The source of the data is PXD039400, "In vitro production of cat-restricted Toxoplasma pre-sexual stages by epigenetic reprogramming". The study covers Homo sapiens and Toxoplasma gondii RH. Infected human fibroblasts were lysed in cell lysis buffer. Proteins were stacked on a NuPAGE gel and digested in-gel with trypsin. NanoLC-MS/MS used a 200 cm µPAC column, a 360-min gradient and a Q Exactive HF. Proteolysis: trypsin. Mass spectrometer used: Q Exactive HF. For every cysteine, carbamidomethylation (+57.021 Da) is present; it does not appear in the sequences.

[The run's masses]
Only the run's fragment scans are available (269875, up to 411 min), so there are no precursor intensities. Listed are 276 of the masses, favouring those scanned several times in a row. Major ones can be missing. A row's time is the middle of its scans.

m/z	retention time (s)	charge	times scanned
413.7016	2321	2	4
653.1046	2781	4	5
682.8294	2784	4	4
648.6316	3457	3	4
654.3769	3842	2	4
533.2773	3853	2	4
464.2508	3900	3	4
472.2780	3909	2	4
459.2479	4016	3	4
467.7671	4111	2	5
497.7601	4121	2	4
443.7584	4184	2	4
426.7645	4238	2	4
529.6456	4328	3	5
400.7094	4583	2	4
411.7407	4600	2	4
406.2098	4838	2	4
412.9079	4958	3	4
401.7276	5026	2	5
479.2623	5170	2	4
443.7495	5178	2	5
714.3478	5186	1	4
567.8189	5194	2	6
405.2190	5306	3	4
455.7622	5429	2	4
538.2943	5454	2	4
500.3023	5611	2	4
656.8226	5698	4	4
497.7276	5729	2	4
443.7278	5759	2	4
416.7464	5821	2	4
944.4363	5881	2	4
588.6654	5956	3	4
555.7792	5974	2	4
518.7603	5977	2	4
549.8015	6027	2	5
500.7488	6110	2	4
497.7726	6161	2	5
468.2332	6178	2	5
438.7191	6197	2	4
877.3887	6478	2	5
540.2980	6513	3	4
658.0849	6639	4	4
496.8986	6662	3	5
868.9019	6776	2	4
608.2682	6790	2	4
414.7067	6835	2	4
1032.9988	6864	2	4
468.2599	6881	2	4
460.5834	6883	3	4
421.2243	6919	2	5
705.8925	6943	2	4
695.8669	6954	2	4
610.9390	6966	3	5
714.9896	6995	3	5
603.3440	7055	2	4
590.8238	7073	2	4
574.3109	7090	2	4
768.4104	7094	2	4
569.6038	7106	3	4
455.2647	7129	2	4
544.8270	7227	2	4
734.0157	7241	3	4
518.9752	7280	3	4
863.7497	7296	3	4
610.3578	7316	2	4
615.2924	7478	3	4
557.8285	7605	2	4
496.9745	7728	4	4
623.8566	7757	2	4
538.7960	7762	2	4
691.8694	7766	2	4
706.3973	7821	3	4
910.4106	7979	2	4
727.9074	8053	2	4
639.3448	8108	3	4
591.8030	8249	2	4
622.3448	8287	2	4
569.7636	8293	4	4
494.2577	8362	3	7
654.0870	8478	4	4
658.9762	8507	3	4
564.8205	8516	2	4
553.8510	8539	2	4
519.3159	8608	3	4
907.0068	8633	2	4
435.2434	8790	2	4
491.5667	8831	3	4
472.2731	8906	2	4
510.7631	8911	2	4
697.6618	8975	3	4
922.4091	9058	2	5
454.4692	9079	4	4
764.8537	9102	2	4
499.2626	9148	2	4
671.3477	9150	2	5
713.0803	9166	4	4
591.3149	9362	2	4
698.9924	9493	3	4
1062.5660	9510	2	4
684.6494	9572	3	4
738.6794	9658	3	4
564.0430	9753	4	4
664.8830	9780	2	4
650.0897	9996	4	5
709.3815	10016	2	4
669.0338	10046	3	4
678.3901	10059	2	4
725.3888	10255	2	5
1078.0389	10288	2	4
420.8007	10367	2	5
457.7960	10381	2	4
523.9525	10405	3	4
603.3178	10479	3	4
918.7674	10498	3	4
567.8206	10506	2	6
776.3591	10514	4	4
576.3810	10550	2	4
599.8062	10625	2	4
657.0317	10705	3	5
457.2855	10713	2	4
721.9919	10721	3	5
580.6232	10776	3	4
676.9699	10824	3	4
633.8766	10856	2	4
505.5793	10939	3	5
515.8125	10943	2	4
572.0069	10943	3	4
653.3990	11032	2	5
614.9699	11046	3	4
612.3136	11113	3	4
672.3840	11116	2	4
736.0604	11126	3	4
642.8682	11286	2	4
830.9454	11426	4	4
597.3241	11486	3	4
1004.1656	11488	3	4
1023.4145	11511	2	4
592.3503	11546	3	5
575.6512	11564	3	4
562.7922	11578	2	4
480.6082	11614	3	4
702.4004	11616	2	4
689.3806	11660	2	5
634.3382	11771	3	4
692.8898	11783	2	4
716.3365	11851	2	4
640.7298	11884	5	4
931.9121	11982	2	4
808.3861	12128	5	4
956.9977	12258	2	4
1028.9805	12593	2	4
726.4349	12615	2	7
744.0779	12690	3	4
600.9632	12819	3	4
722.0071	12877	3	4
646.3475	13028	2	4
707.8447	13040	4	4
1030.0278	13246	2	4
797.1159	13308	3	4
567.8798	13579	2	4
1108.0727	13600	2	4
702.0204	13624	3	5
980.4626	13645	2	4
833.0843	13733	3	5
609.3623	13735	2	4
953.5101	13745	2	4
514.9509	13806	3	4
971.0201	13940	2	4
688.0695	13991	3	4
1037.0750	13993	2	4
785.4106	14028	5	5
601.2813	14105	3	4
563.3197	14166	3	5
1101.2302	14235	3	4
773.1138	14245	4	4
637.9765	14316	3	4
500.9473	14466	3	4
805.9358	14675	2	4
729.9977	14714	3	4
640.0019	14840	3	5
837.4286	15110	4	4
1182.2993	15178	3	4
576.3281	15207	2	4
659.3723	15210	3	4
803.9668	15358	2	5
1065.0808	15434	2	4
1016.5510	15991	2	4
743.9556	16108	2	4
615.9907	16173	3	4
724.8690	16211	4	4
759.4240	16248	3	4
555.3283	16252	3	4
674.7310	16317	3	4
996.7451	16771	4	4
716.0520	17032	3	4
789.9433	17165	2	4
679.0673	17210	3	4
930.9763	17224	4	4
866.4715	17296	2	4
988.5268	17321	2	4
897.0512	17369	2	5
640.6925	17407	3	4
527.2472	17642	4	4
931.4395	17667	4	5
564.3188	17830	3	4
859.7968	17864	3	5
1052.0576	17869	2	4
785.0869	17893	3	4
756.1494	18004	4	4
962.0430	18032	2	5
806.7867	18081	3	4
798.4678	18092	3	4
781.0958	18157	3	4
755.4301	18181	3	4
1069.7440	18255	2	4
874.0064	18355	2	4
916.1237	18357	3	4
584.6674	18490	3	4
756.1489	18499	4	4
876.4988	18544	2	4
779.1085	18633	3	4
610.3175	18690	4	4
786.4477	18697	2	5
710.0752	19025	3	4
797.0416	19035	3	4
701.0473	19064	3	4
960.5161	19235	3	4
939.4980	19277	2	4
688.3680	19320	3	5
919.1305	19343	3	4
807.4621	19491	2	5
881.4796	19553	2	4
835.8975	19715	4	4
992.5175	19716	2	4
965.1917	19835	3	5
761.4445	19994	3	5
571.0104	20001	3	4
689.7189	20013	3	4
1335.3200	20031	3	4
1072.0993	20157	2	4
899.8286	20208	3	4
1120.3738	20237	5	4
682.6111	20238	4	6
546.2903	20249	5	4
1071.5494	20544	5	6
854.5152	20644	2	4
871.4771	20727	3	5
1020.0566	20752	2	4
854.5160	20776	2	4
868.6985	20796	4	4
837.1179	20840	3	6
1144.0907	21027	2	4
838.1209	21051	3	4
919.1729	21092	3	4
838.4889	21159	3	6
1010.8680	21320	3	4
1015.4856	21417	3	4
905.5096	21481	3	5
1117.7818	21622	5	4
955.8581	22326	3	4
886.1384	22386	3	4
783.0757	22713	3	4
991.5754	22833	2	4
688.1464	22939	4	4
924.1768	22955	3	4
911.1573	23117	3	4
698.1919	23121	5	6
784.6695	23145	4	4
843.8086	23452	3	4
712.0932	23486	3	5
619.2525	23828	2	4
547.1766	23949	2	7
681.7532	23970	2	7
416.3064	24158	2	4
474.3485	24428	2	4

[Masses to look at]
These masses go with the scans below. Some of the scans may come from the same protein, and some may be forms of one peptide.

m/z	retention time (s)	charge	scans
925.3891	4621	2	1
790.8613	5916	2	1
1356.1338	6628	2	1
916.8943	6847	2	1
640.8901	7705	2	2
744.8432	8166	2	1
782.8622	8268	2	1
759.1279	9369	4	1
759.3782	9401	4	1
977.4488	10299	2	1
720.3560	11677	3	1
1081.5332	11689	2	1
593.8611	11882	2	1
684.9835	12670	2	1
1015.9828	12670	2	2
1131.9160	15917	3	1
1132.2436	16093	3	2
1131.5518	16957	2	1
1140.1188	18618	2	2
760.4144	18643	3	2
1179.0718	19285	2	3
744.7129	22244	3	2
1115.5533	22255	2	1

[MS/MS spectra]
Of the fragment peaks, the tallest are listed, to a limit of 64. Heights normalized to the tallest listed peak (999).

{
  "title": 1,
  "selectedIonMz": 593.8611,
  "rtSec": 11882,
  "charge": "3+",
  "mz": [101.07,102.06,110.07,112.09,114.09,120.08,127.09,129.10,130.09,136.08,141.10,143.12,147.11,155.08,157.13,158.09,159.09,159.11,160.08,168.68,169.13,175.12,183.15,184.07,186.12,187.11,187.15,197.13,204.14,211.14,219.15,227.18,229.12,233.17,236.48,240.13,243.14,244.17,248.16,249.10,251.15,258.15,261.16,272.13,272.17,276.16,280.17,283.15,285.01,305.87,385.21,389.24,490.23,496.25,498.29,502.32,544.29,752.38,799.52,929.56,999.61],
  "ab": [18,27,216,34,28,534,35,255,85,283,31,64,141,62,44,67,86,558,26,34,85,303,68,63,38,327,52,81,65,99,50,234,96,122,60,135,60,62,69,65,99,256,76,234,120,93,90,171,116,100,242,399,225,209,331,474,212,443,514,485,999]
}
Candidate: no reliable match

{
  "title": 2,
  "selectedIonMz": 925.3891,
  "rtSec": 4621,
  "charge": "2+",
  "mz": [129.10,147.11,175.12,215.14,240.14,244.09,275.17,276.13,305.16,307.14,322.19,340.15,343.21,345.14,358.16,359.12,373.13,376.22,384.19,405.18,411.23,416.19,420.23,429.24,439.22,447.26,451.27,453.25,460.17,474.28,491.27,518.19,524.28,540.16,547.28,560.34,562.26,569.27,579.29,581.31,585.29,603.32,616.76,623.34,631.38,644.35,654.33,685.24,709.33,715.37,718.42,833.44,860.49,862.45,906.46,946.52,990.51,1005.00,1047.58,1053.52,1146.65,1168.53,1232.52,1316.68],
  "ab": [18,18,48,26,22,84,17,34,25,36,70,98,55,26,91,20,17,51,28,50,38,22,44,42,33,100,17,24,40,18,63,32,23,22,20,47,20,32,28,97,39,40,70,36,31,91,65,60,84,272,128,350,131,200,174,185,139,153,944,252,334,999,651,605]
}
Candidate: ELDVCPSM[+15.9949]CSYALCK picked at isotope +1 - 99%
What each peak is:
147.11,y1
307.14,y2
420.23,y3
491.27,y4
654.33,y5
1232.52,y10
616.76,y10 2+
358.16,b3
129.10,y1-H2O
340.15,b3-H2O
439.22,b4-H2O
215.14,a2

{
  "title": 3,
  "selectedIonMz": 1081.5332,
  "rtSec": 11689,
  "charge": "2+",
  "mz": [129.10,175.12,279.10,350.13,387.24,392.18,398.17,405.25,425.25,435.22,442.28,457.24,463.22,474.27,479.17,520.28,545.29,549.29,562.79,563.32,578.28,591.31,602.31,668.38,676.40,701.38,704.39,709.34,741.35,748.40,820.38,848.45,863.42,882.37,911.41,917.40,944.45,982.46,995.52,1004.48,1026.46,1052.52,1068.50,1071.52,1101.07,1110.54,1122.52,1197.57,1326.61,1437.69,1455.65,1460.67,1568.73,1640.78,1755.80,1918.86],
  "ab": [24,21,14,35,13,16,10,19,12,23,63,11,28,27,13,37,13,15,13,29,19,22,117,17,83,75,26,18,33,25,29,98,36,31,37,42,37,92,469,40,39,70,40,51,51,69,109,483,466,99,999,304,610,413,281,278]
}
Candidate: KIYDAIEESDFFVCPVAR picked at isotope +3 - 99%
What each peak is:
175.12,y1
442.28,y4
602.31,y5
701.38,y6
848.45,y7
995.52,y8
1110.54,y9
1197.57,y10
1326.61,y11
1455.65,y12
1568.73,y13
820.38,y14 2+
405.25,b3
520.28,b4
591.31,b5
704.39,b6
425.25,y4-NH3
387.24,b3-H2O
944.45,b8-H2O
563.32,a5
676.40,a6
1071.52,precursor-NH3 2+
279.10,int YD
350.13,int YDA
392.18,int IYD
463.22,int IYDA

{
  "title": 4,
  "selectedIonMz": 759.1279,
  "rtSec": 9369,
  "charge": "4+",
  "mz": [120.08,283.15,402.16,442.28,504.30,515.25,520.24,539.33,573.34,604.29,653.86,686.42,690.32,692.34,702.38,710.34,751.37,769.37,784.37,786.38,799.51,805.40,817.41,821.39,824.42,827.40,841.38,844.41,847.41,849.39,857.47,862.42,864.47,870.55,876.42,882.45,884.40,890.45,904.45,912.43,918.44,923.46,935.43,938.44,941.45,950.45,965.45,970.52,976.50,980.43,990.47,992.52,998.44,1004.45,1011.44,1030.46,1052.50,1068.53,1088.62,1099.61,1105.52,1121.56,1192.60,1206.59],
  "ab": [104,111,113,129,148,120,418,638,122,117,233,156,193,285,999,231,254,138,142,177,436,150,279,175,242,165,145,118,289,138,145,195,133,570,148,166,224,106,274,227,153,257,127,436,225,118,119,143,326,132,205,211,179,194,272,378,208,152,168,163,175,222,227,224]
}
Candidate: LTSDM[+15.9949]SSNFCSRPIDIDAHALIVAGAQK - 60% or anything else - 40%
What each peak is:
573.34,y6
686.42,y7
799.51,y8
870.55,y9
504.30,y10 2+
702.38,y14-H2O 2+
120.08,immonium F

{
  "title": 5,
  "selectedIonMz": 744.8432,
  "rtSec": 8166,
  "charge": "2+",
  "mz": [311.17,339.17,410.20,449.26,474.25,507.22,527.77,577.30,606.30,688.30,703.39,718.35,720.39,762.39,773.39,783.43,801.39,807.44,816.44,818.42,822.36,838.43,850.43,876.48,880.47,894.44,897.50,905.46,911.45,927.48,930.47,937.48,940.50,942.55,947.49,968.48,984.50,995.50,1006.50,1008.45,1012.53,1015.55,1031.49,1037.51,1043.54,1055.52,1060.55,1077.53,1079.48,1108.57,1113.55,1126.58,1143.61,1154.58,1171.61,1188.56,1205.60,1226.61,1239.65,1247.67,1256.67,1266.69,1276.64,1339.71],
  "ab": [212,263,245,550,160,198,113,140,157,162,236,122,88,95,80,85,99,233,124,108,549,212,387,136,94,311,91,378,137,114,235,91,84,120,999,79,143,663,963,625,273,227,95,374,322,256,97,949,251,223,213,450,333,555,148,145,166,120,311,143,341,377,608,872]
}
Candidate: [-17.0265]-QGGLAAWSEVCEAK - 90%
What each peak is:
507.22,y4
606.30,y5
822.36,y7
1008.45,y8
1079.48,y9
339.17,b4
410.20,b5
311.17,a4

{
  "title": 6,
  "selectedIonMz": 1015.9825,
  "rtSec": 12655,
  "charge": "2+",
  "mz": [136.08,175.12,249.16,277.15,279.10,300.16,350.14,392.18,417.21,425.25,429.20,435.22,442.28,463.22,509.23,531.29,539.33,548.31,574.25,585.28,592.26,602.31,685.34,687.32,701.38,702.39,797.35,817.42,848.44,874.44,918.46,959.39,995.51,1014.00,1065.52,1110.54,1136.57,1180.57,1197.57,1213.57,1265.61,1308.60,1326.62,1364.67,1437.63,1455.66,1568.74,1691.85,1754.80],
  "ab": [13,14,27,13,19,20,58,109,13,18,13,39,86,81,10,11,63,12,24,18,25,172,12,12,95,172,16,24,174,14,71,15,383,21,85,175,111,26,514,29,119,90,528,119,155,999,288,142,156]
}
Candidate: IYDAIEESDFFVCPVAR - 99%
What each peak is:
175.12,y1
442.28,y4
602.31,y5
701.38,y6
848.44,y7
995.51,y8
1110.54,y9
1197.57,y10
1326.62,y11
1455.66,y12
1568.74,y13
1754.80,y15
277.15,b2
392.18,b3
463.22,b4
425.25,y4-NH3
585.28,y5-NH3
1308.60,y11-H2O
249.16,a2
435.22,a4
279.10,int YD
300.16,int DAI
350.14,int YDA
429.20,int DAIE
136.08,immonium Y

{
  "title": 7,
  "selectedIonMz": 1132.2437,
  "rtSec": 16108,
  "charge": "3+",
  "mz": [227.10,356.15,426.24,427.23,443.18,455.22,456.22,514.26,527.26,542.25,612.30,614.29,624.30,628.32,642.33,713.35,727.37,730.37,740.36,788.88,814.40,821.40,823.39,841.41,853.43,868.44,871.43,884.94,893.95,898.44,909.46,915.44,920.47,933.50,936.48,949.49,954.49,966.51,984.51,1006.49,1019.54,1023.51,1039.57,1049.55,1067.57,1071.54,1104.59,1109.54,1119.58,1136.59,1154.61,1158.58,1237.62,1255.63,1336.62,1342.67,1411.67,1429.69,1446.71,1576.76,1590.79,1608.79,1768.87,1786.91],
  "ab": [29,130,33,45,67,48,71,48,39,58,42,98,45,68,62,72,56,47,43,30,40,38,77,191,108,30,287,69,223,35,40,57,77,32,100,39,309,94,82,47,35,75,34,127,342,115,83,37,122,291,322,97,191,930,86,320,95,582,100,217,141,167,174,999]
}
Candidate: TPNLSEAQLLSPEEVPLFSSPSSLGSLSAN[+0.9840]GHK - 70% or anything else - 30%
What each peak is:
456.22,y4
527.26,y5
614.29,y6
727.37,y7
814.40,y8
871.43,y9
984.51,y10
1071.54,y11
1158.58,y12
1255.63,y13
628.32,y13 2+
1342.67,y14
1429.69,y15
1576.76,y16
788.88,y16 2+
1786.91,y18
893.95,y18 2+
426.24,b4
713.35,b7
841.41,b8
954.49,b9
1067.57,b10
1154.61,b11
1608.79,b15
966.51,y10-H2O
1237.62,y13-H2O
1411.67,y15-H2O
1768.87,y18-H2O
884.94,y18-H2O 2+
624.30,b6-H2O
823.39,b8-H2O
936.48,b9-H2O
1049.55,b10-H2O
1136.59,b11-H2O
1590.79,b15-H2O
1039.57,a10
227.10,int PE
356.15,int PEE
443.18,int SPEE
455.22,int PEEV
612.30,int PNLSEA

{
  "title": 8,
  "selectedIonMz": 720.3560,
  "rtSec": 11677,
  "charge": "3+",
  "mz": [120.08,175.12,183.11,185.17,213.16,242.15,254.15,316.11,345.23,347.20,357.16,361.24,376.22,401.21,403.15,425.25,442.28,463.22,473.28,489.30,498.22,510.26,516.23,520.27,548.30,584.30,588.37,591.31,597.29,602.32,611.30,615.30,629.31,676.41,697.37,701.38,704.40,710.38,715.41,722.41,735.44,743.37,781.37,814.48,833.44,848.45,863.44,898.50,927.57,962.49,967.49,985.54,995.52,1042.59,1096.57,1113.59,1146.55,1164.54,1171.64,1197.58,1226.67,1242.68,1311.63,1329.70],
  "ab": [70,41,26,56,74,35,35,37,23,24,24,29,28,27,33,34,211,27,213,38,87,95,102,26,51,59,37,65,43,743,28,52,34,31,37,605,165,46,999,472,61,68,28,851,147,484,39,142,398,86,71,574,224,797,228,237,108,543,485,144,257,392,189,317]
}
Compared with scan 6, the neutral mass is about 128.10 Da heavier. The peaks in common include that scan's y1, y4, y5, y6, y7, y8 and y10. Shifted by that mass: scan 6's b3 to 520.27 (b4 here), b4 to 591.31 (b5 here).
Candidate: KIYDAIEESDFFVCPVAR - 99%
What each peak is:
175.12,y1
345.23,y3
442.28,y4
602.32,y5
701.38,y6
848.45,y7
995.52,y8
1197.58,y10
520.27,b4
591.31,b5
704.40,b6
833.44,b7
962.49,b8
1164.54,b10
1311.63,b11
425.25,y4-NH3
1146.55,b10-H2O
676.41,a6
357.16,int VCP
463.22,int IYDA
120.08,immonium F

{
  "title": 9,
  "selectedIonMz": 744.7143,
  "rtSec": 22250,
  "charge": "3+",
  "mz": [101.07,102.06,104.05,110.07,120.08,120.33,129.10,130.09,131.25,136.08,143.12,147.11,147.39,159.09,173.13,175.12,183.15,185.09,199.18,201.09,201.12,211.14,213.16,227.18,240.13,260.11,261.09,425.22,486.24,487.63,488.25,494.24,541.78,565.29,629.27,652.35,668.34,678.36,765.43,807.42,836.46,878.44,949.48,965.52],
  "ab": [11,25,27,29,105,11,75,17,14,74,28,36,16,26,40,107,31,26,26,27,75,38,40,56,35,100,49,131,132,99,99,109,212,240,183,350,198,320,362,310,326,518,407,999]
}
Candidate: VSLYTGMPMEGVEALVQFMK picked at isotope +2 - 85% or anything else - 15%
What each peak is:
147.11,y1
425.22,y3
652.35,y5
765.43,y6
836.46,y7
965.52,y8
129.10,y1-H2O
130.09,y1-NH3
101.07,immonium Q
102.06,immonium E
104.05,immonium M
120.08,immonium F
136.08,immonium Y

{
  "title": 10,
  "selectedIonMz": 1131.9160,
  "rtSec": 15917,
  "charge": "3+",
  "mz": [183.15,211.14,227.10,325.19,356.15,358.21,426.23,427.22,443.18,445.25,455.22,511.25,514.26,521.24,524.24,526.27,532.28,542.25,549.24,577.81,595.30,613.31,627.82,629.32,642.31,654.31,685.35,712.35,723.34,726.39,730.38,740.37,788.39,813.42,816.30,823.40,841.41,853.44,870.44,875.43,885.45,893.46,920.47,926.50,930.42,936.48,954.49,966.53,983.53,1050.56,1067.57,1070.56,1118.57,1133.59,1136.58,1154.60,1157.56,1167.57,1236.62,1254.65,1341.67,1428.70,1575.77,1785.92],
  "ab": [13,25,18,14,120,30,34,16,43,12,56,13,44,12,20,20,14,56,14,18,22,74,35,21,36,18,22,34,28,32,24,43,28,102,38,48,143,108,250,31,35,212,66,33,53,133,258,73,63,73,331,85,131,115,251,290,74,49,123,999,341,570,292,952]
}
Candidate: TPNLSEAQLLSPEEVPLFSSPSSLGSLSANGHK - 99%
What each peak is:
526.27,y5
613.31,y6
726.39,y7
813.42,y8
870.44,y9
983.53,y10
1070.56,y11
1254.65,y13
627.82,y13 2+
1341.67,y14
1428.70,y15
1575.77,y16
788.39,y16 2+
1785.92,y18
893.46,y18 2+
426.23,b4
642.31,b6
841.41,b8
954.49,b9
1067.57,b10
1154.60,b11
595.30,y6-H2O
1236.62,y13-H2O
823.40,b8-H2O
936.48,b9-H2O
1050.56,b10-NH3
1136.58,b11-H2O
183.15,int PL-CO
211.14,int PL
227.10,int PE
325.19,int PNL
356.15,int PEE
358.21,int PLF
443.18,int SPEE
445.25,int PLFS
532.28,int PLFSS
629.32,int PLFSSP

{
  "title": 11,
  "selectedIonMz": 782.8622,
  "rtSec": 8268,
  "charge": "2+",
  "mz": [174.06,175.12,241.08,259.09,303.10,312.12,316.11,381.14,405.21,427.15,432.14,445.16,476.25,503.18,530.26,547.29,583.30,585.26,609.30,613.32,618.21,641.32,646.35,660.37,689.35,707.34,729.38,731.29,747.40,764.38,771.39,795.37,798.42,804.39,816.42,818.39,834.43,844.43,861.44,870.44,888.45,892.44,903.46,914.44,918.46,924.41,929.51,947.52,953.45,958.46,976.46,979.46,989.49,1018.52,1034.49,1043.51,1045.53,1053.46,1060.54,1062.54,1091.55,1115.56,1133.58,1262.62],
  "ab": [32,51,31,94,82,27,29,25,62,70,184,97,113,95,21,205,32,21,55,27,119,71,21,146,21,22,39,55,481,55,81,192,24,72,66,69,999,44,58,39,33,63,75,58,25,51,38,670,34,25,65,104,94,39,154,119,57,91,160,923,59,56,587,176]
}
Candidate: [+42.0106]-MEEADLSSLAATER - 99%
What each peak is:
175.12,y1
405.21,y3
476.25,y4
547.29,y5
660.37,y6
747.40,y7
834.43,y8
947.52,y9
1062.54,y10
1133.58,y11
1262.62,y12
174.06,b1
303.10,b2
432.14,b3
503.18,b4
618.21,b5
731.29,b6
530.26,y5-NH3
729.38,y7-H2O
816.42,y8-H2O
929.51,y9-H2O
241.08,int EE-H2O
259.09,int EE
316.11,int EAD
445.16,int EEAD

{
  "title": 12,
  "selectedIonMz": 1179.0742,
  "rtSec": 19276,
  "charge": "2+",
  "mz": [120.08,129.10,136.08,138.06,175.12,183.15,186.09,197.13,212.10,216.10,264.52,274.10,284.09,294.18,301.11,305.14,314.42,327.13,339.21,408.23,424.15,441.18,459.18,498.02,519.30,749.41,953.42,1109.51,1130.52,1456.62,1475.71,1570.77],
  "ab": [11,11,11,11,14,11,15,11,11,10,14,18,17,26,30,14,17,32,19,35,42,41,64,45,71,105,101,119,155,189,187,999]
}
Candidate: NADSALNTPPVFSMYMVGLMAK - 90%
What each peak is:
519.30,y5
749.41,y7
1570.77,y14
186.09,b2
301.11,b3
459.18,b5
129.10,y1-H2O
284.09,b3-NH3
441.18,b5-H2O
197.13,int PV
216.10,int NT
274.10,int ADS
294.18,int PPV
120.08,immonium F
136.08,immonium Y

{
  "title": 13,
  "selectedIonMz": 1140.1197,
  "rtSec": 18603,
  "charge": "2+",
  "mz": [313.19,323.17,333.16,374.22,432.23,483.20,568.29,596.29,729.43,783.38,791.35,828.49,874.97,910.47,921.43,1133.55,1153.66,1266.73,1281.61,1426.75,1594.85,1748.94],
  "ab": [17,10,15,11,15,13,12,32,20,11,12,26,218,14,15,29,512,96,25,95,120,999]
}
Candidate: VVNFAPGPACLPVEVLLEAQR - 99%
What each peak is:
374.22,y3
729.43,y6
828.49,y7
1153.66,y10
1266.73,y11
1426.75,y12
1594.85,y14
1748.94,y16
874.97,y16 2+
910.47,y17 2+
313.19,b3
323.17,int APGP
333.16,int NFA
432.23,int VNFA
483.20,int PGPAC
596.29,int PGPACL

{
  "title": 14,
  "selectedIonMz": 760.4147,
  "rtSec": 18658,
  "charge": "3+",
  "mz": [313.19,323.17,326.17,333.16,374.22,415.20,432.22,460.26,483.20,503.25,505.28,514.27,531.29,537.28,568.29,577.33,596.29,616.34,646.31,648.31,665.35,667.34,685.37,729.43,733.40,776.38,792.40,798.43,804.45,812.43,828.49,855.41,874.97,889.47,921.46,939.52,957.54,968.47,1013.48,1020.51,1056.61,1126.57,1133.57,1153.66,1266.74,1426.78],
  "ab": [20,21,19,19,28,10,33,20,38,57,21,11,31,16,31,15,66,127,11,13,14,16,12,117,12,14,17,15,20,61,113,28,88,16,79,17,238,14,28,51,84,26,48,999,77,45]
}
Same neutral mass as scan 13, at another charge. Recurring here: that scan's b3, y3, y6, y7, y10, y11, y12 and y16 2+.
Candidate: VVNFAPGPACLPVEVLLEAQR - 99%
What each peak is:
374.22,y3
503.25,y4
616.34,y5
729.43,y6
828.49,y7
957.54,y8
1056.61,y9
1153.66,y10
577.33,y10 2+
1266.74,y11
1426.78,y12
874.97,y16 2+
313.19,b3
460.26,b4
531.29,b5
685.37,b7
1013.48,b10
1126.57,b11
939.52,y8-H2O
514.27,b5-NH3
323.17,int APGP
326.17,int PVE
333.16,int NFA
483.20,int PGPAC
596.29,int PGPACL

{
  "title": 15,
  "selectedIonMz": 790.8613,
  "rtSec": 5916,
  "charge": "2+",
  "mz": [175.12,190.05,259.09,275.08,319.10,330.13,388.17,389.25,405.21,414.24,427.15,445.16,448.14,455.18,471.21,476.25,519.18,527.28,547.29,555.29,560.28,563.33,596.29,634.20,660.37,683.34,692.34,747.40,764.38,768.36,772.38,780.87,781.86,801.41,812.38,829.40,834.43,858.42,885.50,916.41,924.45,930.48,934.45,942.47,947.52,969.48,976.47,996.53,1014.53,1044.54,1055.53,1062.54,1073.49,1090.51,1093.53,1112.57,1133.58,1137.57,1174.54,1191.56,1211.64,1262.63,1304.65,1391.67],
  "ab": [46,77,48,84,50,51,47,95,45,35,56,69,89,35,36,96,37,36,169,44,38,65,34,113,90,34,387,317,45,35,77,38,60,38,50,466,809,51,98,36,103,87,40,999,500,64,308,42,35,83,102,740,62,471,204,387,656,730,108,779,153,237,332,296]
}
Against scan 11, this peptide measures about 16.00 Da heavier. The peaks in common include scan 11's y5, y6, y7, y8, y9, y10, y11 and y12. Moved by the same mass: that scan's b1 to 190.05, b2 to 319.10, b3 to 448.14, b4 to 519.18, b5 to 634.20.
Candidate: [+42.0106]-M[+15.9949]EEADLSSLAATER - 99%
What each peak is:
175.12,y1
405.21,y3
476.25,y4
547.29,y5
660.37,y6
747.40,y7
834.43,y8
947.52,y9
1062.54,y10
1133.58,y11
1262.63,y12
1391.67,y13
190.05,b1
319.10,b2
448.14,b3
519.18,b4
634.20,b5
1044.54,y10-H2O
455.18,b4-CH4SO
781.86,precursor-H2O 2+
330.13,int EEA
445.16,int EEAD
Likely also present: ELQVGIPVADEAGQR, charge 2, m/z 791.42; its peaks: y5 560.28, y9 942.47, y11 1112.57, y12 1211.64

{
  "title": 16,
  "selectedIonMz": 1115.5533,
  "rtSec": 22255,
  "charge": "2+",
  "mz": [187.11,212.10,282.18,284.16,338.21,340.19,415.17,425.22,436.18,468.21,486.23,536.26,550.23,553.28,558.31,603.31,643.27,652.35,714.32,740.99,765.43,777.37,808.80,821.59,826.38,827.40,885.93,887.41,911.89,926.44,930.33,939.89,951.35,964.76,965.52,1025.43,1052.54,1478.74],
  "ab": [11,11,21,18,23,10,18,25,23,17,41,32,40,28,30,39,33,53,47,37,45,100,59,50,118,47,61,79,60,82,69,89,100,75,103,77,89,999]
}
Candidate: VSLYTGMPMEGVEALVQFMK - 90%
What each peak is:
425.22,y3
553.28,y4
652.35,y5
765.43,y6
965.52,y8
1478.74,y13
187.11,b2
536.26,y4-NH3
282.18,b3-H2O
603.31,b6-H2O

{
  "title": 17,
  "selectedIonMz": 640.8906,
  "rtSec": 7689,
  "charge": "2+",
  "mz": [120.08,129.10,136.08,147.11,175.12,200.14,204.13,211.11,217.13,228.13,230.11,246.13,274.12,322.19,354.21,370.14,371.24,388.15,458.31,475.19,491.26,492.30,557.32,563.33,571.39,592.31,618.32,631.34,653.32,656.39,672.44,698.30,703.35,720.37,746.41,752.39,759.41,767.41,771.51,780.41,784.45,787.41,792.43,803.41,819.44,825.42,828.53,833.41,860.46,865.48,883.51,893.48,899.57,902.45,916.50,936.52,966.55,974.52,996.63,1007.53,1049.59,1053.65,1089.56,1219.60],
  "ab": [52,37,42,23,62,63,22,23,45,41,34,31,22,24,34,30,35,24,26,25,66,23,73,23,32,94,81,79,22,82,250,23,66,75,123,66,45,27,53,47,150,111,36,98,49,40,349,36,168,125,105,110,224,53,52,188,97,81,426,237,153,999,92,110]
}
Candidate: NIGPAGVTIVIAR - 99%
What each peak is:
175.12,y1
458.31,y4
571.39,y5
672.44,y6
771.51,y7
828.53,y8
899.57,y9
996.63,y10
1053.65,y11
228.13,b2
211.11,b2-NH3
592.31,b7-NH3
200.14,a2

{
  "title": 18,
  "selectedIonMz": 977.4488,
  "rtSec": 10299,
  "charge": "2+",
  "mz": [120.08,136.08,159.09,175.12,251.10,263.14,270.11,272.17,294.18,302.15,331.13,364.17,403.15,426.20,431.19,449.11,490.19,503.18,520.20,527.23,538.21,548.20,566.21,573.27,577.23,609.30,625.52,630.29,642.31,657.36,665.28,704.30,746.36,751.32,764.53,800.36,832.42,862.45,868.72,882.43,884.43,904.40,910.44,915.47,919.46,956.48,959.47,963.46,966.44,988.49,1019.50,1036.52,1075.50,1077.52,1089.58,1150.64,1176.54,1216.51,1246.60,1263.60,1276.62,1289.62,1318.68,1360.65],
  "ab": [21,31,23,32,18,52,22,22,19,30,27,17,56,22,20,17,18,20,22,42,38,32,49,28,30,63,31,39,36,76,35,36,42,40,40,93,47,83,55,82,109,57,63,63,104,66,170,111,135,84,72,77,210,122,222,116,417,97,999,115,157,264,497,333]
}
Candidate: DTADYVITGNW[+31.9898]SAYAFK - 30% or anything else - 70%
What each peak is:
294.18,y2
1075.50,y9
1176.54,y10
1289.62,y11
403.15,b4
566.21,b5
665.28,b6
270.11,b3-H2O
548.20,b5-H2O
120.08,immonium F
136.08,immonium Y

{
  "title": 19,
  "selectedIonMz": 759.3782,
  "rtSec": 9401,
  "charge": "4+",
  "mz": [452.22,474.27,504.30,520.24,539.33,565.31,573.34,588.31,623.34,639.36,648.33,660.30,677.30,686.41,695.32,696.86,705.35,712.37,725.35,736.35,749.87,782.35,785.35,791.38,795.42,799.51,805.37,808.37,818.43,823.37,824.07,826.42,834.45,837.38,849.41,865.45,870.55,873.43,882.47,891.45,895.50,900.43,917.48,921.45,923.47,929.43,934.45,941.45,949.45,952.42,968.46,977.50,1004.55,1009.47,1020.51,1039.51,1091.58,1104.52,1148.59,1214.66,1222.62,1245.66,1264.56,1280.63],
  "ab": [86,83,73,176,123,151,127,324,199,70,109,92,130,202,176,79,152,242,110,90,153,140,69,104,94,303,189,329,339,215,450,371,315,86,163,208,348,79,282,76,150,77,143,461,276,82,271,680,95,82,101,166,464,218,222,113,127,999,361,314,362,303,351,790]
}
Candidate: LTSDM[+15.9949]SSNFCSRPIDIDAHALIVAGAQK picked at isotope +1 - 90%
What each peak is:
474.27,y5
573.34,y6
686.41,y7
799.51,y8
870.55,y9
504.30,y10 2+
1091.58,y20 2+
1148.59,y21 2+
1280.63,b23 2+

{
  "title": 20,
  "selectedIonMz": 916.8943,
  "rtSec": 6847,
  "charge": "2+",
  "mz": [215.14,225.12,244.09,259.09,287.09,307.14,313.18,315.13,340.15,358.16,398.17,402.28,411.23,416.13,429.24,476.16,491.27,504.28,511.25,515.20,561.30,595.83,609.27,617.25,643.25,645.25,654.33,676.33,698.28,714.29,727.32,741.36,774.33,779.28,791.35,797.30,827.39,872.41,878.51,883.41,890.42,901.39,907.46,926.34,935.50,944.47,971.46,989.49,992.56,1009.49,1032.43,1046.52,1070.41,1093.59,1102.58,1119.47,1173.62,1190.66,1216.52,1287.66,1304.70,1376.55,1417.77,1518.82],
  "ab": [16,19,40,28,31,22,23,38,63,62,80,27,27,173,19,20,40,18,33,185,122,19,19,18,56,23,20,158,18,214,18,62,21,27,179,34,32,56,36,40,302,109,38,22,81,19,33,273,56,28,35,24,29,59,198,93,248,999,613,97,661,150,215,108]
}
Candidate: ELDVCPSMCSYALCK - 99%
What each peak is:
307.14,y2
491.27,y4
654.33,y5
741.36,y6
901.39,y7
1032.43,y8
1119.47,y9
1216.52,y10
1376.55,y11
358.16,b3
225.12,b2-H2O
340.15,b3-H2O
215.14,a2
Likely also present: NEATINPTNTLFDVKR, charge 2, m/z 916.98; its peaks: b2 244.09, b3 315.13, y3 402.28, y7 878.51, y10 1190.66, y11 1304.70, y12 1417.77

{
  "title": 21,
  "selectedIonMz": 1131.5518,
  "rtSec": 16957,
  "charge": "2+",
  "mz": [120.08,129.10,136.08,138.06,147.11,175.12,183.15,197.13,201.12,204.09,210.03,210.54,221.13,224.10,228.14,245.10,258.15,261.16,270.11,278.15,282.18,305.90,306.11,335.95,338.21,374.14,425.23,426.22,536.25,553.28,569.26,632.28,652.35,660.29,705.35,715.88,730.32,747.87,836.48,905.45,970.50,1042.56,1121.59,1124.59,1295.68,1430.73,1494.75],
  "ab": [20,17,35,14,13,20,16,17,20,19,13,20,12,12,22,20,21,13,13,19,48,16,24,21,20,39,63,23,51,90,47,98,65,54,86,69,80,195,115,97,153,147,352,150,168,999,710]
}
Against scan 16, the neutral mass is about 32.00 Da heavier. Shared peaks include that scan's y3, y4 and y5.
Candidate: VSLYTGM[+15.9949]PM[+15.9949]EGVEALVQFMK - 90%
What each peak is:
147.11,y1
278.15,y2
425.23,y3
553.28,y4
652.35,y5
836.48,y7
1121.59,y10
1494.75,y13
747.87,y13 2+
129.10,y1-H2O
536.25,y4-NH3
715.88,y13-CH4SO 2+
282.18,b3-H2O
201.12,int SL
228.14,int VQ
245.10,int M[+15.9949]P
306.11,int TGM[+15.9949]
374.14,int PM[+15.9949]E
120.08,immonium F
136.08,immonium Y

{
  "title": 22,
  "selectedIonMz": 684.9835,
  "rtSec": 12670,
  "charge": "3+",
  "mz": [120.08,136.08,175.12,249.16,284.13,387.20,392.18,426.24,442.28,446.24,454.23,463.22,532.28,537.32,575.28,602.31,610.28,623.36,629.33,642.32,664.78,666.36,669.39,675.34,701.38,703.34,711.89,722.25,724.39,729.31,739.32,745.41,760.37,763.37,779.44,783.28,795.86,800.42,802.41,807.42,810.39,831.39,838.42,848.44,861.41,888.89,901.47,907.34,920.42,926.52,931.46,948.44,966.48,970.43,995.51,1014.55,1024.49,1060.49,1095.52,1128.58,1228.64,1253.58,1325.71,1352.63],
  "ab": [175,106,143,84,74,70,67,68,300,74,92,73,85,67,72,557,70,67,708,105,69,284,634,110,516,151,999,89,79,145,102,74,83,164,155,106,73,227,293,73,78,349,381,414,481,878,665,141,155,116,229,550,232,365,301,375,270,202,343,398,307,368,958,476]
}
Relative to scan 6, the neutral mass is about 21.98 Da heavier. Shared peaks include scan 6's b3, b4, y1, y4, y5, y6, y7 and y8.
Candidate: IYDAIEESDFFVCPVAR with a sodium ion in place of a proton (+21.982 Da) (unlocalised) - 90%
What each peak is:
175.12,y1
442.28,y4
602.31,y5
701.38,y6
848.44,y7
995.51,y8
610.28,y10 2+
739.32,y12 2+
795.86,y13 2+
831.39,y14 2+
888.89,y15 2+
970.43,y16 2+
392.18,b3
463.22,b4
249.16,a2
120.08,immonium F
136.08,immonium Y

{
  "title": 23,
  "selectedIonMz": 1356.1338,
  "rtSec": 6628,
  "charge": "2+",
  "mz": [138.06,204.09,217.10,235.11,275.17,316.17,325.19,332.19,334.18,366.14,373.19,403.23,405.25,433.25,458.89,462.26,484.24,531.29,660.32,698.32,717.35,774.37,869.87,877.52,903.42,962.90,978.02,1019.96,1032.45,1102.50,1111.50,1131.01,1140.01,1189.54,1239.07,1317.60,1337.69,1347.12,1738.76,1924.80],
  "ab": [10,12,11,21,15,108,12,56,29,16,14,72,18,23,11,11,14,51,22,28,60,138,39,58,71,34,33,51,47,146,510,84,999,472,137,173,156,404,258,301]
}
Candidate: FSVVGPSLGEEYEREEEGGEQAGGAK - 99%
What each peak is:
275.17,y3
332.19,y4
403.23,y5
531.29,y6
660.32,y7
717.35,y8
774.37,y9
903.42,y10
1032.45,y11
1317.60,y13
1738.76,y16
869.87,y16 2+
1924.80,y18
962.90,y18 2+
1111.50,y21 2+
1140.01,y22 2+
1189.54,y23 2+
1239.07,y24 2+
235.11,b2
334.18,b3
433.25,b4
1102.50,y21-H2O 2+
1131.01,y22-H2O 2+
217.10,b2-H2O
316.17,b3-H2O
405.25,a4
1347.12,precursor-H2O 2+
484.24,int PSLGE

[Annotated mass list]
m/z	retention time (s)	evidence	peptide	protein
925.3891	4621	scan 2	ELDVCPSM[+15.9949]CSYALCK picked at isotope +1	phosphoserine transaminase (A0A7J6JT07)
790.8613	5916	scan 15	[+42.0106]-M[+15.9949]EEADLSSLAATER	phosphoserine transaminase (A0A7J6JT07)
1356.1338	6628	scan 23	FSVVGPSLGEEYEREEEGGEQAGGAK	phosphoserine transaminase (A0A7J6JT07)
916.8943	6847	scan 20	ELDVCPSMCSYALCK	phosphoserine transaminase (A0A7J6JT07)
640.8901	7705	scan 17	NIGPAGVTIVIAR	phosphoserine transaminase (A0A7J6JT07)
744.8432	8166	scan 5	[-17.0265]-QGGLAAWSEVCEAK	phosphoserine transaminase (A0A7J6JT07)
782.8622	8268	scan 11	[+42.0106]-MEEADLSSLAATER	phosphoserine transaminase (A0A7J6JT07)
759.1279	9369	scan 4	LTSDM[+15.9949]SSNFCSRPIDIDAHALIVAGAQK (uncertain)	phosphoserine transaminase (A0A7J6JT07), if the peptide is right
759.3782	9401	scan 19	LTSDM[+15.9949]SSNFCSRPIDIDAHALIVAGAQK picked at isotope +1	phosphoserine transaminase (A0A7J6JT07)
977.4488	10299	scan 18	DTADYVITGNW[+31.9898]SAYAFK (only a guess)	phosphoserine transaminase (A0A7J6JT07), if the peptide is right
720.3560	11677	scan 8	KIYDAIEESDFFVCPVAR	phosphoserine transaminase (A0A7J6JT07)
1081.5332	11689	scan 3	KIYDAIEESDFFVCPVAR picked at isotope +3	phosphoserine transaminase (A0A7J6JT07)
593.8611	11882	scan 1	no label	-
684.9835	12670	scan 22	IYDAIEESDFFVCPVAR with a sodium ion in place of a proton (+21.982 Da); the site is not settled	phosphoserine transaminase (A0A7J6JT07)
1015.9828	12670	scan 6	IYDAIEESDFFVCPVAR	phosphoserine transaminase (A0A7J6JT07)
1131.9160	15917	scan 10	TPNLSEAQLLSPEEVPLFSSPSSLGSLSANGHK	phosphoserine transaminase (A0A7J6JT07)
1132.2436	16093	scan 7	TPNLSEAQLLSPEEVPLFSSPSSLGSLSAN[+0.9840]GHK (uncertain)	phosphoserine transaminase (A0A7J6JT07), if the peptide is right
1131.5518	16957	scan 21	VSLYTGM[+15.9949]PM[+15.9949]EGVEALVQFMK	phosphoserine transaminase (A0A7J6JT07)
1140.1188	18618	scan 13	VVNFAPGPACLPVEVLLEAQR	phosphoserine transaminase (A0A7J6JT07)
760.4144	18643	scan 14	VVNFAPGPACLPVEVLLEAQR	phosphoserine transaminase (A0A7J6JT07)
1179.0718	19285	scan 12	NADSALNTPPVFSMYMVGLMAK	phosphoserine transaminase (A0A7J6JT07)
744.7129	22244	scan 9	VSLYTGMPMEGVEALVQFMK picked at isotope +2	phosphoserine transaminase (A0A7J6JT07)
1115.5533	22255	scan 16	VSLYTGMPMEGVEALVQFMK	phosphoserine transaminase (A0A7J6JT07)

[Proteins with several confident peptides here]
- Scans 2, 3, 5, 6, 8, 9, 10, 11, 12, 13, 14, 15, 16, 17, 19, 20, 21, 22 and 23: 12 peptides of phosphoserine transaminase (TGRH88_058720, A0A7J6JT07, Toxoplasma gondii). These scans cover residues 1-14, 23-43, 181-213, 235-275, 282-318, 323-336, 339-356, 366-391 and 429-448 of its 481 residues. Scans 4, 7 and 18 may belong here too.